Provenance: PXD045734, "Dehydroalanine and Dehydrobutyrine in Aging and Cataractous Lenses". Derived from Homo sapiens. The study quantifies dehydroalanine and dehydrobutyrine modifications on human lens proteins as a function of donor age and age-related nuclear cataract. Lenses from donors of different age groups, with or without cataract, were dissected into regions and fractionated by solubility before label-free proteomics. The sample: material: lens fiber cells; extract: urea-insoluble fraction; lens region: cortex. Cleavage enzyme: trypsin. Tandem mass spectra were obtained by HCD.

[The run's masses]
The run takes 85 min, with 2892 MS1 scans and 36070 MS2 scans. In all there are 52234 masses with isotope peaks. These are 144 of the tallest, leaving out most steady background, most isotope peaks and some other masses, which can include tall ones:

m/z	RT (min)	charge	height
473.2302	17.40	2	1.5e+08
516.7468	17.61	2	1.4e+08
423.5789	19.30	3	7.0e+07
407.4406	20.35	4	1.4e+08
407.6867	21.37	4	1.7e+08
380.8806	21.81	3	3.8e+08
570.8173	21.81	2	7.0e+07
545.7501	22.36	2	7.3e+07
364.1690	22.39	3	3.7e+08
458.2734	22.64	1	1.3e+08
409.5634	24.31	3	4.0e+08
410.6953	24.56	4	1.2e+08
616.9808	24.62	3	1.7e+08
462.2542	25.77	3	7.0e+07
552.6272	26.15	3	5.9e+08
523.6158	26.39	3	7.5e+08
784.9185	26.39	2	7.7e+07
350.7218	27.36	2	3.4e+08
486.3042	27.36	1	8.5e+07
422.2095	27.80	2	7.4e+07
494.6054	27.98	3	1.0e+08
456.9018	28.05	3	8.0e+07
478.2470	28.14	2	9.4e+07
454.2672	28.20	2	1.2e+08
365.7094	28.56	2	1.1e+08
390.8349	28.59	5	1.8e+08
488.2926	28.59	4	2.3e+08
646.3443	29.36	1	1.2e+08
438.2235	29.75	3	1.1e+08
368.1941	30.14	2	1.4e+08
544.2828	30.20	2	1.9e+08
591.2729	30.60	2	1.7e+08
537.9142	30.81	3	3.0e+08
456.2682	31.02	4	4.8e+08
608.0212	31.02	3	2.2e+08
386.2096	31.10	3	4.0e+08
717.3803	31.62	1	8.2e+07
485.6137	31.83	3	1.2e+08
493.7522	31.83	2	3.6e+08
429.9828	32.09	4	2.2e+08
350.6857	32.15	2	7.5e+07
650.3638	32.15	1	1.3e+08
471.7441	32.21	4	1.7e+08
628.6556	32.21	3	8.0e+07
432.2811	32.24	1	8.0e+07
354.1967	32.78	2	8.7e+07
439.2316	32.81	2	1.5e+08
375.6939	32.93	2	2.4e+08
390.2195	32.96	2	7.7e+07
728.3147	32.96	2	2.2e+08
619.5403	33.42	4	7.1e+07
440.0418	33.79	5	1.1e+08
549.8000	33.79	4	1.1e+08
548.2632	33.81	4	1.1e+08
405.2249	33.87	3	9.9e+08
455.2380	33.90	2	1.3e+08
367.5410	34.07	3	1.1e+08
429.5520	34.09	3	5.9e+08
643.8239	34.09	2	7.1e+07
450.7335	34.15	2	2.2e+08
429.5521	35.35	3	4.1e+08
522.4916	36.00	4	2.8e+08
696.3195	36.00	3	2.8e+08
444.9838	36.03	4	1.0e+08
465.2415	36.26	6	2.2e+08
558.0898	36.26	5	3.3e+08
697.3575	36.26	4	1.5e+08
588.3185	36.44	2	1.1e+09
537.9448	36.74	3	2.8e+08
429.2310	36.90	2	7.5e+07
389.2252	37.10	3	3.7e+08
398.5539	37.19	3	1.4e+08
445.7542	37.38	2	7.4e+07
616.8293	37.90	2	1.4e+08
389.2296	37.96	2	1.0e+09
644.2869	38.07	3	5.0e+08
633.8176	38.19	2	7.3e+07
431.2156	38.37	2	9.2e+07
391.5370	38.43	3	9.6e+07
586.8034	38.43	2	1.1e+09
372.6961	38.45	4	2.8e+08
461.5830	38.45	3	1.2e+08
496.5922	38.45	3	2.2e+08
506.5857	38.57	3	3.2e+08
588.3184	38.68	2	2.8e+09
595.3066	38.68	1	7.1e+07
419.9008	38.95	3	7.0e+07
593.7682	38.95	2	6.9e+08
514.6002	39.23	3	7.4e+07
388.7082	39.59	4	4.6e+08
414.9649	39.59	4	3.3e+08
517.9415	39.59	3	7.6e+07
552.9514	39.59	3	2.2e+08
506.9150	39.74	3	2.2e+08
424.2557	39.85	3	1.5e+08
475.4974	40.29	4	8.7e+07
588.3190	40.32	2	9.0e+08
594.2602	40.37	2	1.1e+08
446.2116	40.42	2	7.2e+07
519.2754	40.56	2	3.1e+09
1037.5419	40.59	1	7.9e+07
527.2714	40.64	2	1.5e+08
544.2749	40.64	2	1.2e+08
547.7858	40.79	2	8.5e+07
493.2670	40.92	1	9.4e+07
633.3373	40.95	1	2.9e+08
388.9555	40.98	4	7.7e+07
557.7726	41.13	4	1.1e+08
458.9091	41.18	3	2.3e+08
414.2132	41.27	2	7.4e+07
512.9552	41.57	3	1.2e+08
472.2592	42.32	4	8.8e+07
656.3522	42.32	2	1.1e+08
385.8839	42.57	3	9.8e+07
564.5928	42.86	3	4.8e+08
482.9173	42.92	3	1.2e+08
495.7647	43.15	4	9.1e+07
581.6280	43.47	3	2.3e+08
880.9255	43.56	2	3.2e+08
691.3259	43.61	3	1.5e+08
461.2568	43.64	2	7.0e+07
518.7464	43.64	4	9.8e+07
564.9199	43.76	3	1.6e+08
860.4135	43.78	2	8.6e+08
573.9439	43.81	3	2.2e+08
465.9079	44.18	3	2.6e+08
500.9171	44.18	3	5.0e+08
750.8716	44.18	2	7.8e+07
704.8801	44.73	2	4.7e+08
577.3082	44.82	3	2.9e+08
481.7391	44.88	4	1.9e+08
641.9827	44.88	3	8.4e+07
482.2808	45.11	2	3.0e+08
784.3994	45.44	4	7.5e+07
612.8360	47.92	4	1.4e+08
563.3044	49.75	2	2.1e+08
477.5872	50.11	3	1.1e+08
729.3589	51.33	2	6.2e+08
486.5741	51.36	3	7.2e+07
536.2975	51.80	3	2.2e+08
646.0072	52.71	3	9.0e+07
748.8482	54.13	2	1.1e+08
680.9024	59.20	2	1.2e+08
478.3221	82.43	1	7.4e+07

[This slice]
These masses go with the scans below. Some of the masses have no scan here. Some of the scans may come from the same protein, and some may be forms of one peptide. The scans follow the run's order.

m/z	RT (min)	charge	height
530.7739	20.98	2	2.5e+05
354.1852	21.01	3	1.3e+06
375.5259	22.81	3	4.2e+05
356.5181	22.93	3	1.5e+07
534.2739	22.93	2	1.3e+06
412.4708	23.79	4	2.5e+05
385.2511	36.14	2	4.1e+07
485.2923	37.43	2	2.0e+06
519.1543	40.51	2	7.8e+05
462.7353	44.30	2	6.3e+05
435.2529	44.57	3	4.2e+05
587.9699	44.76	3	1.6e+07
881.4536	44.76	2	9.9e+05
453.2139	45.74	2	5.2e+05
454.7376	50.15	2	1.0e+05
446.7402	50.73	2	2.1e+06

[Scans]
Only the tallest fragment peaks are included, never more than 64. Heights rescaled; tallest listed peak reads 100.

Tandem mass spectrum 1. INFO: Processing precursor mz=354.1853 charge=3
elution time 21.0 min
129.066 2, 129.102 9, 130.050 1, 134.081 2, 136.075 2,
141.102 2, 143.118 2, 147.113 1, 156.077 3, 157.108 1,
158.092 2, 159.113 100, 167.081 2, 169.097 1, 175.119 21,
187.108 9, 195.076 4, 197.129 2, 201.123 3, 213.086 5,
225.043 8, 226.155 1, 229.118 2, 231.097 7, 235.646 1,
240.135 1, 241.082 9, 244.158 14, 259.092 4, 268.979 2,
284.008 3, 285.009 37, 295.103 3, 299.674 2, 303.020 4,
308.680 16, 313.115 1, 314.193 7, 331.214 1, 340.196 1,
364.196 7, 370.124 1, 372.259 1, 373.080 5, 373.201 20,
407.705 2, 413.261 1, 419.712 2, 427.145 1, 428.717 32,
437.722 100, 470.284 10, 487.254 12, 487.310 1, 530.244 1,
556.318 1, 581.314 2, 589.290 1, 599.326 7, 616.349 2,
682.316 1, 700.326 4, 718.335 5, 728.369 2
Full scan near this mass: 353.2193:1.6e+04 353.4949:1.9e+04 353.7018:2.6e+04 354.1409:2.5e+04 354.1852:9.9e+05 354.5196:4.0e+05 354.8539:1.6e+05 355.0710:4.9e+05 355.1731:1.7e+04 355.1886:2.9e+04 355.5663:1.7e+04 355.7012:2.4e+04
Leading candidate: SVEEEGVRR (confidence 99%)
Source protein: Cystatin-C (CST3, P01034)
Peak assignments:
m/z 157.108: y1-H2O
m/z 158.092: y1-NH3
m/z 159.113: a2
m/z 169.097: b2-H2O
m/z 175.119: y1
m/z 187.108: b2
m/z 201.123: internal VE-CO
m/z 229.118: internal VE
m/z 231.097: internal EE-CO
m/z 235.646: y4-NH3^2
m/z 241.082: internal EE-H2O
m/z 244.158: y4^2
m/z 259.092: internal EE
m/z 299.674: y5-H2O^2
m/z 308.680: y5^2
m/z 314.193: y2-NH3
m/z 364.196: y6-H2O^2
m/z 373.201: y6^2
m/z 413.261: y3-NH3
m/z 428.717: y7-H2O^2
m/z 437.722: y7^2
m/z 470.284: y4-NH3
m/z 487.254: y8^2
m/z 487.310: y4
m/z 599.326: y5-NH3
m/z 616.349: y5
m/z 728.369: y6-NH3

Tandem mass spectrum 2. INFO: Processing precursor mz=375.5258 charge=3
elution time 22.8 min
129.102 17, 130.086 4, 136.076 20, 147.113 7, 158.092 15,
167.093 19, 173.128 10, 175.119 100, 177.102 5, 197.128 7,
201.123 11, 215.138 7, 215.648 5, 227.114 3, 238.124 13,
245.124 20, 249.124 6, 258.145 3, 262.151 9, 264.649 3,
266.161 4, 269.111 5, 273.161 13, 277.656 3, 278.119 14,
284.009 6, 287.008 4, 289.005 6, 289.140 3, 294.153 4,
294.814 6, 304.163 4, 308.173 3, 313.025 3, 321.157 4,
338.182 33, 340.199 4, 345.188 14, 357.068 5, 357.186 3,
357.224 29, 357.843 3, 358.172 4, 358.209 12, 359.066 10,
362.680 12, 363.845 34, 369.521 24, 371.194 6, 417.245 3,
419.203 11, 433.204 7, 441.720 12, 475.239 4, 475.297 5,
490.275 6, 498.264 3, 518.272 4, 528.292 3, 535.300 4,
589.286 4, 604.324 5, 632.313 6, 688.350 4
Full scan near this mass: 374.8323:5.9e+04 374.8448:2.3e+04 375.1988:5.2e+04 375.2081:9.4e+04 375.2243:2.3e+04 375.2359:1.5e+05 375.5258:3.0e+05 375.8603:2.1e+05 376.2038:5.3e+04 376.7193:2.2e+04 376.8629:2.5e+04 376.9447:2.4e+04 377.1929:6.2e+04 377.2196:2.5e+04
Leading candidate: ELH(cam)VNHYR (confidence 90%)
Source protein: Lactase-like protein (LCTL, Q6UWM7)
Peak assignments:
m/z 136.076: Y immonium
m/z 158.092: y1-NH3
m/z 175.119: y1
m/z 215.138: a2
m/z 238.124: y3^2
m/z 294.814: y6^3
m/z 308.173: internal LH(cam)
m/z 321.157: y2-NH3
m/z 338.182: y2
m/z 369.521: precursor-H2O^3
m/z 419.203: b3-H2O
m/z 433.204: y6-NH3^2
m/z 441.720: y6^2
m/z 475.239: y3
m/z 498.264: y7^2
m/z 518.272: b4-H2O
m/z 589.286: y4
m/z 632.313: b5-H2O
m/z 688.350: y5

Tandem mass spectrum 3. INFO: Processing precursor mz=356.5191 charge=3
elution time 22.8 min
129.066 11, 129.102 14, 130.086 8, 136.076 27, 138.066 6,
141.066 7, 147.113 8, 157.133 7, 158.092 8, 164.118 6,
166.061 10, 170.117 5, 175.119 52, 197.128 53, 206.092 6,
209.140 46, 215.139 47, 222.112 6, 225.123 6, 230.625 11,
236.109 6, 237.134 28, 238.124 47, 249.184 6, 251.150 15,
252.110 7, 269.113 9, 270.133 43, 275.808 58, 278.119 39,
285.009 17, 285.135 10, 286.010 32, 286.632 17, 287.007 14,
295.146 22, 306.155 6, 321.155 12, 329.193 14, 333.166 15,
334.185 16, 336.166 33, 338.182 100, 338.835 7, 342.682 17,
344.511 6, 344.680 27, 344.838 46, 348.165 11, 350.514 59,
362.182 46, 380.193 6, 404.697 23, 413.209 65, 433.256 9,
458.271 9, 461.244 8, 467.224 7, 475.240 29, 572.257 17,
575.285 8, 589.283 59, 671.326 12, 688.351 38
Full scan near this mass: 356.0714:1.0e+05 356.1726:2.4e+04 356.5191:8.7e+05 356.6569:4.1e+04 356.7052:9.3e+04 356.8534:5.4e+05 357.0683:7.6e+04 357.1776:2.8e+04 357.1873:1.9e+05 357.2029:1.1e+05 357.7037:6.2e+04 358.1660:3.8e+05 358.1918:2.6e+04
Against scan 2, the neutral mass is about 57.02 Da lighter. Shared peaks include scan 2's y1, y2, y3, y3^2, y4 and y5. Shifted by that mass, divided by the ion's charge: that scan's y6^2 to 413.209, y6^3 to 275.808.
Leading candidate: ELHVNHYR (confidence 99%)
Source protein: Lactase-like protein (LCTL, Q6UWM7)
Peak assignments:
m/z 136.076: Y immonium
m/z 158.092: y1-NH3
m/z 175.119: y1
m/z 209.140: internal HV-CO
m/z 215.139: a2
m/z 225.123: b2-H2O
m/z 237.134: internal HV
m/z 238.124: y3^2
m/z 251.150: internal LH
m/z 252.110: internal NH
m/z 275.808: y6^3
m/z 286.632: y4-NH3^2
m/z 295.146: y4^2
m/z 321.155: y2-NH3
m/z 336.166: y5-NH3^2
m/z 338.182: y2
m/z 344.680: y5^2
m/z 350.514: precursor-H2O^3
m/z 362.182: b3-H2O
m/z 380.193: b3
m/z 404.697: y6-NH3^2
m/z 413.209: y6^2
m/z 475.240: y3
m/z 572.257: y4-NH3
m/z 589.283: y4
m/z 671.326: y5-NH3
m/z 688.351: y5

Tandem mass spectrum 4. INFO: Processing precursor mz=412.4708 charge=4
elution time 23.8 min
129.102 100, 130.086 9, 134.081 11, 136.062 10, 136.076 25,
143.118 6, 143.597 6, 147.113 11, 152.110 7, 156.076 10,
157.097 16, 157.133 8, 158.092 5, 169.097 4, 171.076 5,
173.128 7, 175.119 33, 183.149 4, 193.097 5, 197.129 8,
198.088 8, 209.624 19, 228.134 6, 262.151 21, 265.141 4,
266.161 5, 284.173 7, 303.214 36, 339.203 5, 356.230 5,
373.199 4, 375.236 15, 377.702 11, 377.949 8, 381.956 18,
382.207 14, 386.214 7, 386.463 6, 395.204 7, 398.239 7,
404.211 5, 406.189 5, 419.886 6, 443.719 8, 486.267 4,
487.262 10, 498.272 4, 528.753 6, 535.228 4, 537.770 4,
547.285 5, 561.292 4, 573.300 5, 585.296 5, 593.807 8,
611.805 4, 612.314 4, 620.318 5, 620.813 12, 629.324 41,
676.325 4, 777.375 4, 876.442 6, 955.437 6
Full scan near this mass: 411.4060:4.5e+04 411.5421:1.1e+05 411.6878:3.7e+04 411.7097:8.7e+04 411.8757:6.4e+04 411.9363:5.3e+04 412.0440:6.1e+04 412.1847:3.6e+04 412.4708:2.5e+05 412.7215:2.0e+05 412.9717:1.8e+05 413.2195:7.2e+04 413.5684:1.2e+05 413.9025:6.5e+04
Leading candidate: KGVAINM(cam)VTEEDKR (confidence 65%)
Source protein: Eukaryotic initiation factor 4A-I (EIF4A1, P60842), if the peptide is right
Peak assignments:
m/z 143.597: y2-NH3^2
m/z 152.110: y2^2
m/z 158.092: y1-NH3
m/z 169.097: b2-NH3
m/z 175.119: y1
m/z 209.624: y3^2
m/z 228.134: internal GVA
m/z 265.141: y4-H2O^2
m/z 303.214: y2
m/z 339.203: b4-NH3
m/z 356.230: b4
m/z 377.702: b7-NH3^2
m/z 386.214: b7^2
m/z 398.239: internal VAIN
m/z 486.267: b9^2
m/z 547.285: y4
m/z 676.325: y5
m/z 777.375: y6
m/z 876.442: y7

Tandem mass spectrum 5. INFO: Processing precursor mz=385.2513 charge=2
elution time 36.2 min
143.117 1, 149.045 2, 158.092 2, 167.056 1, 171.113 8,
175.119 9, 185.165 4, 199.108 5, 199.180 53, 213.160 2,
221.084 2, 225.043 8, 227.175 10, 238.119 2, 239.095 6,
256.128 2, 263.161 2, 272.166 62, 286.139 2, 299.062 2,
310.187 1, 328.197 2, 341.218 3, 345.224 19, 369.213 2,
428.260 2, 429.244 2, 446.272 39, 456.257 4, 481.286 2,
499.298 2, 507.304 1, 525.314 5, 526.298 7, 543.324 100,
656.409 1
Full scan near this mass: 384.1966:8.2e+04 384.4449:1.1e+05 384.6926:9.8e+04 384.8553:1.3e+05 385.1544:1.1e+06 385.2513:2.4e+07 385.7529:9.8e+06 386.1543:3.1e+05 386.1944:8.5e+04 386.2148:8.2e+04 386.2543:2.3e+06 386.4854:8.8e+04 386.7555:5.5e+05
Leading candidate: LLPTGIR (confidence 98%)
Source protein: Lactase-like protein (LCTL, Q6UWM7) (or a close relative)
Peak assignments:
m/z 143.117: internal GI-CO
m/z 158.092: y1-NH3
m/z 171.113: internal GI
m/z 175.119: y1
m/z 199.108: internal PT
m/z 199.180: a2
m/z 227.175: b2
m/z 238.119: internal PTG-H2O
m/z 256.128: internal PTG
m/z 263.161: y5-H2O^2
m/z 272.166: y5^2
m/z 328.197: y3-NH3
m/z 345.224: y3
m/z 369.213: internal LPTG
m/z 428.260: y4-H2O
m/z 429.244: y4-NH3
m/z 446.272: y4
m/z 525.314: y5-H2O
m/z 526.298: y5-NH3
m/z 543.324: y5
m/z 656.409: y6

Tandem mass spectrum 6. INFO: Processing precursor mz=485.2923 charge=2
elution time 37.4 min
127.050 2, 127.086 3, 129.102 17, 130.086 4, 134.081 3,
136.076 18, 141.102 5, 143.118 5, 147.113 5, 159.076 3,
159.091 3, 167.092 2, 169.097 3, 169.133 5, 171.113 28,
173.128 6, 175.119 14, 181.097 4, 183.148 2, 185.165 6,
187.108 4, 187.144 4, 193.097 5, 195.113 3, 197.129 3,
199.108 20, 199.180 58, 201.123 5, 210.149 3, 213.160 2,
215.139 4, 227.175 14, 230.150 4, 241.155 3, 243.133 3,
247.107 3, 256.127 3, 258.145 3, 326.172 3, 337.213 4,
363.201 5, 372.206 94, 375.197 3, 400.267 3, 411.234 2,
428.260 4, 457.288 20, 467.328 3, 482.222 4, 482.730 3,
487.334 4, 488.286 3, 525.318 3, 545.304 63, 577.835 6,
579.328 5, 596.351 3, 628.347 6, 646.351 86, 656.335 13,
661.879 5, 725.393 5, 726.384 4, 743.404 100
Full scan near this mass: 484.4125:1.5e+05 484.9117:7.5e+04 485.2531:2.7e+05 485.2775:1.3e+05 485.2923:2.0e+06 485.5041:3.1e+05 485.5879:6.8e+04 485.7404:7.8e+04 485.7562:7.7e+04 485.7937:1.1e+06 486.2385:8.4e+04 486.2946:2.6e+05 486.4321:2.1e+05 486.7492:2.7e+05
Against scan 5, this peptide measures about 200.08 Da heavier. The peaks in common include that scan's b2. Moved by the same mass, divided by the ion's charge: scan 5's y1 to 375.197 (y3 here), y3 to 545.304 (y5 here), y4 to 646.351 (y6 here), y5 to 743.404 (y7 here), y5^2 to 372.206 (y7^2 here).
Leading candidate: LLPTGIRAE (confidence 99%)
Source protein: Lactase-like protein (LCTL, Q6UWM7)
Peak assignments:
m/z 143.118: internal GI-CO
m/z 159.076: internal TG
m/z 171.113: internal GI
m/z 181.097: internal PT-H2O
m/z 199.108: internal PT
m/z 199.180: a2
m/z 227.175: b2
m/z 256.127: internal PTG
m/z 363.201: y7-H2O^2
m/z 372.206: y7^2
m/z 375.197: y3
m/z 428.260: internal TGIR
m/z 488.286: y4
m/z 525.318: internal PTGIR
m/z 545.304: y5
m/z 596.351: internal PTGIRA
m/z 628.347: y6-H2O
m/z 646.351: y6
m/z 725.393: y7-H2O
m/z 726.384: y7-NH3
m/z 743.404: y7

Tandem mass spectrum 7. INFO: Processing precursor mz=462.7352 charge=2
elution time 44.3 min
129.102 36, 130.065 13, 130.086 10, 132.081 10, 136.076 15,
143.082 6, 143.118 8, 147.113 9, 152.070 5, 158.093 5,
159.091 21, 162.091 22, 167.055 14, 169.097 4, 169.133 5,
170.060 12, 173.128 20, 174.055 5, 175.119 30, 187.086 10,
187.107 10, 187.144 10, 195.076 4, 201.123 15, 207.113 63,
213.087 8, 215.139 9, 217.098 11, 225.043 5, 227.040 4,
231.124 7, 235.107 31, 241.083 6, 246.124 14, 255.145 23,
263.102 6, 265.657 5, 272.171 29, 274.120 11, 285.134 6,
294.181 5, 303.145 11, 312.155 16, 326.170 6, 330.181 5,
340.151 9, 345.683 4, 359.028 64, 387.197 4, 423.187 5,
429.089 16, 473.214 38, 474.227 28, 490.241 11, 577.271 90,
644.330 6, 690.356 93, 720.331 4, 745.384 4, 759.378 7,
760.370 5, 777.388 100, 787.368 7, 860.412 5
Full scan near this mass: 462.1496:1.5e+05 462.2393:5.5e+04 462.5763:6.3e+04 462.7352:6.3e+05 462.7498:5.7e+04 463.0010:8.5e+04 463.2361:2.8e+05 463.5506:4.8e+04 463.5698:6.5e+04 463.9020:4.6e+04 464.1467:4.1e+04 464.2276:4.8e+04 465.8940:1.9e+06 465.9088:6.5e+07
Leading candidate: FSLSW(diox)PR (confidence 90%)
Source protein: Lactase-like protein (LCTL, Q6UWM7) (or a close relative)
Peak assignments:
m/z 158.093: y1-NH3
m/z 159.091: W immonium
m/z 173.128: internal SL-CO
m/z 175.119: y1
m/z 201.123: internal SL
m/z 207.113: a2
m/z 217.098: b2-H2O
m/z 235.107: b2
m/z 255.145: y2-NH3
m/z 272.171: y2
m/z 330.181: b3-H2O
m/z 345.683: y5^2
m/z 473.214: y3-NH3
m/z 490.241: y3
m/z 577.271: y4
m/z 690.356: y5
m/z 759.378: y6-H2O
m/z 777.388: y6

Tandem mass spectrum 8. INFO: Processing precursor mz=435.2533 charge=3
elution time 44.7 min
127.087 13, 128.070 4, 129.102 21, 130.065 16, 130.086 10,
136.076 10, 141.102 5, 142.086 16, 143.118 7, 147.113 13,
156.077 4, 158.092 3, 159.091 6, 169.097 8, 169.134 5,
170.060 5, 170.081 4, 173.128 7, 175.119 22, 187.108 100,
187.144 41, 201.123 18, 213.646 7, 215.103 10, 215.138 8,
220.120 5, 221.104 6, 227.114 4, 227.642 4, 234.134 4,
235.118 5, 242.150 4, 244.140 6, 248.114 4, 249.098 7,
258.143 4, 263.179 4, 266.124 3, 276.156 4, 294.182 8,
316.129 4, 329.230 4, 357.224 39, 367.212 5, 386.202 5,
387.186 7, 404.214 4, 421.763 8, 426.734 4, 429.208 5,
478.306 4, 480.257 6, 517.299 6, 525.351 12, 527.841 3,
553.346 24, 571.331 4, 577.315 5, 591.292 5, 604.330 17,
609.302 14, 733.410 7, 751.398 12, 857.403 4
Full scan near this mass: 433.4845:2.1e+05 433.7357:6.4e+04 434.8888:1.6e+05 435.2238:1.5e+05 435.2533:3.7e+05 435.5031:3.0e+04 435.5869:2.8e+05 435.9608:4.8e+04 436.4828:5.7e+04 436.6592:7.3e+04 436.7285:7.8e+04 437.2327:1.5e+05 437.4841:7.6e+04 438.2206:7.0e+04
Leading candidate: SRLPVFSLQEK (confidence 99%)
Source protein: Lactase-like protein (LCTL, Q6UWM7)
Peak assignments:
m/z 129.102: y1-H2O
m/z 130.086: y1-NH3
m/z 147.113: y1
m/z 227.114: b2-NH3
m/z 227.642: b4^2
m/z 244.140: b2
m/z 258.143: y2-H2O
m/z 276.156: y2
m/z 329.230: a3
m/z 357.224: b3
m/z 386.202: y3-H2O
m/z 387.186: y3-NH3
m/z 404.214: y3
m/z 517.299: y4
m/z 525.351: a5
m/z 553.346: b5
m/z 604.330: y5
m/z 751.398: y6

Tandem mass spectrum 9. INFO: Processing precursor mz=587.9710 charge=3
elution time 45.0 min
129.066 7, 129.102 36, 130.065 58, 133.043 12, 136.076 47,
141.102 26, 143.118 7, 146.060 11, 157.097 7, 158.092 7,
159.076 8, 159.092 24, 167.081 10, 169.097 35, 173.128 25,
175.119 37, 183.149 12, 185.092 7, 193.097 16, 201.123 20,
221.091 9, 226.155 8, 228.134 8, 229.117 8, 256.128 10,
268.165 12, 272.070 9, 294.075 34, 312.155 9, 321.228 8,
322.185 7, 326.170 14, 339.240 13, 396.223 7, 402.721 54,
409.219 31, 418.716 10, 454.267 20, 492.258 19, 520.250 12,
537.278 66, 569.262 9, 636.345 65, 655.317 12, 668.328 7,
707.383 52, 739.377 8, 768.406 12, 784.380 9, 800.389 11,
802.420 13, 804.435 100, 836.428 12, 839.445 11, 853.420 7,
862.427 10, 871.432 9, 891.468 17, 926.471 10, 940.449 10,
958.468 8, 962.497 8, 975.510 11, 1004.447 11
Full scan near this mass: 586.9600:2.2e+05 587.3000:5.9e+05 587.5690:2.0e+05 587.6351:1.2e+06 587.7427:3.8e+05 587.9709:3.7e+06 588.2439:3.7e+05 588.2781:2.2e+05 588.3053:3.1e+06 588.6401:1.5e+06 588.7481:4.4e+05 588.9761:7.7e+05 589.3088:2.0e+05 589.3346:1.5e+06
Leading candidate: KPIDW(diox)GAASPAVQSFR (confidence 85%)
Source protein: Gamma-crystallin S (CRYGS, P22914)
Peak assignments:
m/z 129.066: internal GA
m/z 141.102: internal PA-CO
m/z 157.097: internal SP-CO
m/z 158.092: y1-NH3
m/z 159.076: internal AS
m/z 159.092: W immonium
m/z 167.081: internal SP-H2O
m/z 169.097: internal PA
m/z 175.119: y1
m/z 185.092: internal SP
m/z 201.123: internal ID-CO
m/z 226.155: b2
m/z 228.134: internal VQ
m/z 229.117: internal ID
m/z 256.128: internal ASP
m/z 268.165: internal PAV
m/z 321.228: b3-H2O
m/z 322.185: y2
m/z 326.170: internal PID
m/z 339.240: b3
m/z 396.223: internal PAVQ
m/z 402.721: y7^2
m/z 409.219: y3
m/z 454.267: b4
m/z 520.250: y4-NH3
m/z 537.278: y4
m/z 636.345: y5
m/z 707.383: y6
m/z 800.389: b7
m/z 804.435: y7
m/z 853.420: b8-H2O
m/z 871.432: b8
m/z 891.468: y8
m/z 940.449: b9-H2O
m/z 958.468: b9
m/z 962.497: y9

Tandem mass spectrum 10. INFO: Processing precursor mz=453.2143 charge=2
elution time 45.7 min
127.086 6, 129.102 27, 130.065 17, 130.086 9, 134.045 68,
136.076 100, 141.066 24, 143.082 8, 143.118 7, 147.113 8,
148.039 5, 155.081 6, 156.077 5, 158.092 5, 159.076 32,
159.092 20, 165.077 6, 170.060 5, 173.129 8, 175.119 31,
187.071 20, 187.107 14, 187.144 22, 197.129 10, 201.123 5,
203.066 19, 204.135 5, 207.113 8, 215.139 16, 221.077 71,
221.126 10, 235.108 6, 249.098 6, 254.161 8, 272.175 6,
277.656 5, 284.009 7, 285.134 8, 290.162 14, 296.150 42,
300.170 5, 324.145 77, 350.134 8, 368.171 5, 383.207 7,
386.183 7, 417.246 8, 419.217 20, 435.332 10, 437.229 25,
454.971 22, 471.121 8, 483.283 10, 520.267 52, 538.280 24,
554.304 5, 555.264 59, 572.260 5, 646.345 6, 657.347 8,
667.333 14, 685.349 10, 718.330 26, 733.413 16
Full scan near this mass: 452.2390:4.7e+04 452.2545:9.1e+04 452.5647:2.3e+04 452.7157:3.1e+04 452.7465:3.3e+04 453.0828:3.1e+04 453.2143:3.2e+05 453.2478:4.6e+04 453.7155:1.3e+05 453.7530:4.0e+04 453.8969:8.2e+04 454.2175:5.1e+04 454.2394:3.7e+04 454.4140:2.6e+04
Leading candidate: HWITFSD (confidence 98%)
Source protein: Lactase-like protein (LCTL, Q6UWM7)
Peak assignments:
m/z 134.045: y1
m/z 159.092: W immonium
m/z 203.066: y2-H2O
m/z 221.077: y2
m/z 296.150: a2
m/z 324.145: b2
m/z 350.134: y3-H2O
m/z 419.217: b3-H2O
m/z 437.229: b3
m/z 520.267: b4-H2O
m/z 538.280: b4
m/z 657.347: a5
m/z 667.333: b5-H2O
m/z 685.349: b5

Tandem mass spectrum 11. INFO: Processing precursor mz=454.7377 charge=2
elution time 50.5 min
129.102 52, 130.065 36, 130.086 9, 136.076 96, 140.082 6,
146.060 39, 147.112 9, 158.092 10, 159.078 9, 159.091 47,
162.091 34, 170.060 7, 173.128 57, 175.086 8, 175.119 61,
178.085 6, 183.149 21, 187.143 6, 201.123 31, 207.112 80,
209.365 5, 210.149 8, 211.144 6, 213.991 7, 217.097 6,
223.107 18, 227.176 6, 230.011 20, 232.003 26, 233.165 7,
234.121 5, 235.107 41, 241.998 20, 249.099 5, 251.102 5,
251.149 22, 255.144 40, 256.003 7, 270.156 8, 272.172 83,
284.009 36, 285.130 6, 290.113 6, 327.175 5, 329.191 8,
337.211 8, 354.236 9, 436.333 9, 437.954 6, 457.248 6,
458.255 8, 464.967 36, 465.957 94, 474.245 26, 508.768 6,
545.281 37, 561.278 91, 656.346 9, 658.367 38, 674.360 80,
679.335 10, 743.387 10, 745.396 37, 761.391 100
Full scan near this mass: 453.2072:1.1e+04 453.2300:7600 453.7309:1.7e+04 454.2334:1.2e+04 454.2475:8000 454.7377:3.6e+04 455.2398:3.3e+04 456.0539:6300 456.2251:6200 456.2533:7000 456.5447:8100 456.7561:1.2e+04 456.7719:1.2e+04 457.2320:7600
Compared with scan 7, the neutral mass is about 16.00 Da lighter. Recurring here: that scan's b2, y1 and y2. Shifted by that mass: that scan's y3 to 474.245, y4 to 561.278, y5 to 674.360, y6 to 761.391.
Leading candidate: FSLSW(ox)PR (confidence 75%)
Source protein: Lactase-like protein (LCTL, Q6UWM7) (or a close relative), if the peptide is right
Peak assignments:
m/z 158.092: y1-NH3
m/z 159.091: W immonium
m/z 173.128: internal SL-CO
m/z 175.119: y1
m/z 201.123: internal SL
m/z 207.112: a2
m/z 217.097: b2-H2O
m/z 235.107: b2
m/z 255.144: y2-NH3
m/z 272.172: y2
m/z 290.113: internal SW(ox)
m/z 474.245: y3
m/z 561.278: y4
m/z 656.346: y5-H2O
m/z 674.360: y5
m/z 743.387: y6-H2O
m/z 761.391: y6

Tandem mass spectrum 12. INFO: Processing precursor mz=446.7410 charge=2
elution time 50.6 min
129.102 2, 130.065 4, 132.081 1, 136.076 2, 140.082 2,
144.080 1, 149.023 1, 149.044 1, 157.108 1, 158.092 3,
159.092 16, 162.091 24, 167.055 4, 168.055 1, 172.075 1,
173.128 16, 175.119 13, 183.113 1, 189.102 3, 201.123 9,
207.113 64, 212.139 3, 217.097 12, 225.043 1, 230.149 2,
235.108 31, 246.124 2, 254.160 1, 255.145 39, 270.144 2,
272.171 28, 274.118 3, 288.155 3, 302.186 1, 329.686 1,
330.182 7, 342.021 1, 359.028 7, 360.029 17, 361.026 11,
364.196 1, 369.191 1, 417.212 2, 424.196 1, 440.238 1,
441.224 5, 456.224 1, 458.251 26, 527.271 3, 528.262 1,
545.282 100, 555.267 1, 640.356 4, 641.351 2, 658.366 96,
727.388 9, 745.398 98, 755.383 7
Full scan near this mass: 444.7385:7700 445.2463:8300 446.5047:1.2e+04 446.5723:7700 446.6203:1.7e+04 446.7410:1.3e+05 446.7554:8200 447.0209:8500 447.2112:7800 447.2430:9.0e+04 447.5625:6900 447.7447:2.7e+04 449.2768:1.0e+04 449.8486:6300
Relative to scan 7, this peptide measures about 31.99 Da lighter. Shared peaks include that scan's b2, y1 and y2. Moved by the same mass, divided by the ion's charge: scan 7's y3 to 458.251, y4 to 545.282, y5 to 658.366, y5^2 to 329.686, y6 to 745.398.
Leading candidate: FSLSWPR (confidence 99%)
Source protein: Lactase-like protein (LCTL, Q6UWM7) (or a close relative)
Peak assignments:
m/z 157.108: y1-H2O
m/z 158.092: y1-NH3
m/z 159.092: W immonium
m/z 173.128: internal SL-CO
m/z 175.119: y1
m/z 183.113: internal SL-H2O
m/z 201.123: internal SL
m/z 207.113: a2
m/z 217.097: b2-H2O
m/z 235.108: b2
m/z 246.124: internal SW-CO
m/z 254.160: y2-H2O
m/z 255.145: y2-NH3
m/z 270.144: internal SLS-H2O
m/z 272.171: y2
m/z 274.118: internal SW
m/z 288.155: internal SLS
m/z 329.686: y5^2
m/z 330.182: b3-H2O
m/z 364.196: y6-H2O^2
m/z 417.212: b4-H2O
m/z 440.238: y3-H2O
m/z 441.224: y3-NH3
m/z 458.251: y3
m/z 527.271: y4-H2O
m/z 545.282: y4
m/z 640.356: y5-H2O
m/z 658.366: y5
m/z 727.388: y6-H2O
m/z 745.398: y6

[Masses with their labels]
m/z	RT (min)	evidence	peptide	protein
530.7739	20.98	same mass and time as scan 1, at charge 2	SVEEEGVRR	CST3
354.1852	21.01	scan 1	SVEEEGVRR	CST3
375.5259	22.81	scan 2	ELH(cam)VNHYR	LCTL
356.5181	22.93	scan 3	ELHVNHYR	LCTL
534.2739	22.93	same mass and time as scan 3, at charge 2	ELHVNHYR	LCTL
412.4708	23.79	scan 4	KGVAINM(cam)VTEEDKR (uncertain)	EIF4A1, if the peptide is right
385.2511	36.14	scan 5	LLPTGIR	LCTL (or a close relative)
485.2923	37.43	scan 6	LLPTGIRAE	LCTL
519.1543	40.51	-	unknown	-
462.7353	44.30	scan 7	FSLSW(diox)PR	LCTL (or a close relative)
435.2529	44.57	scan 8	SRLPVFSLQEK	LCTL
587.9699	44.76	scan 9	KPIDW(diox)GAASPAVQSFR	CRYGS
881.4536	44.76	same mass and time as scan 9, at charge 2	KPIDW(diox)GAASPAVQSFR	CRYGS
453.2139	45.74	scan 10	HWITFSD	LCTL
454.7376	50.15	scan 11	FSLSW(ox)PR (uncertain)	LCTL (or a close relative), if the peptide is right
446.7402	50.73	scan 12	FSLSWPR	LCTL (or a close relative)

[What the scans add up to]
- Scans 2, 3, 5, 6, 7, 8, 10 and 12: 6 peptides of Lactase-like protein (LCTL, Q6UWM7). These scans cover residues 102-125, 195-201 and 319-329 of its 567 residues. 2 of the peptides could also come from a close relative. Scan 11 may belong here too.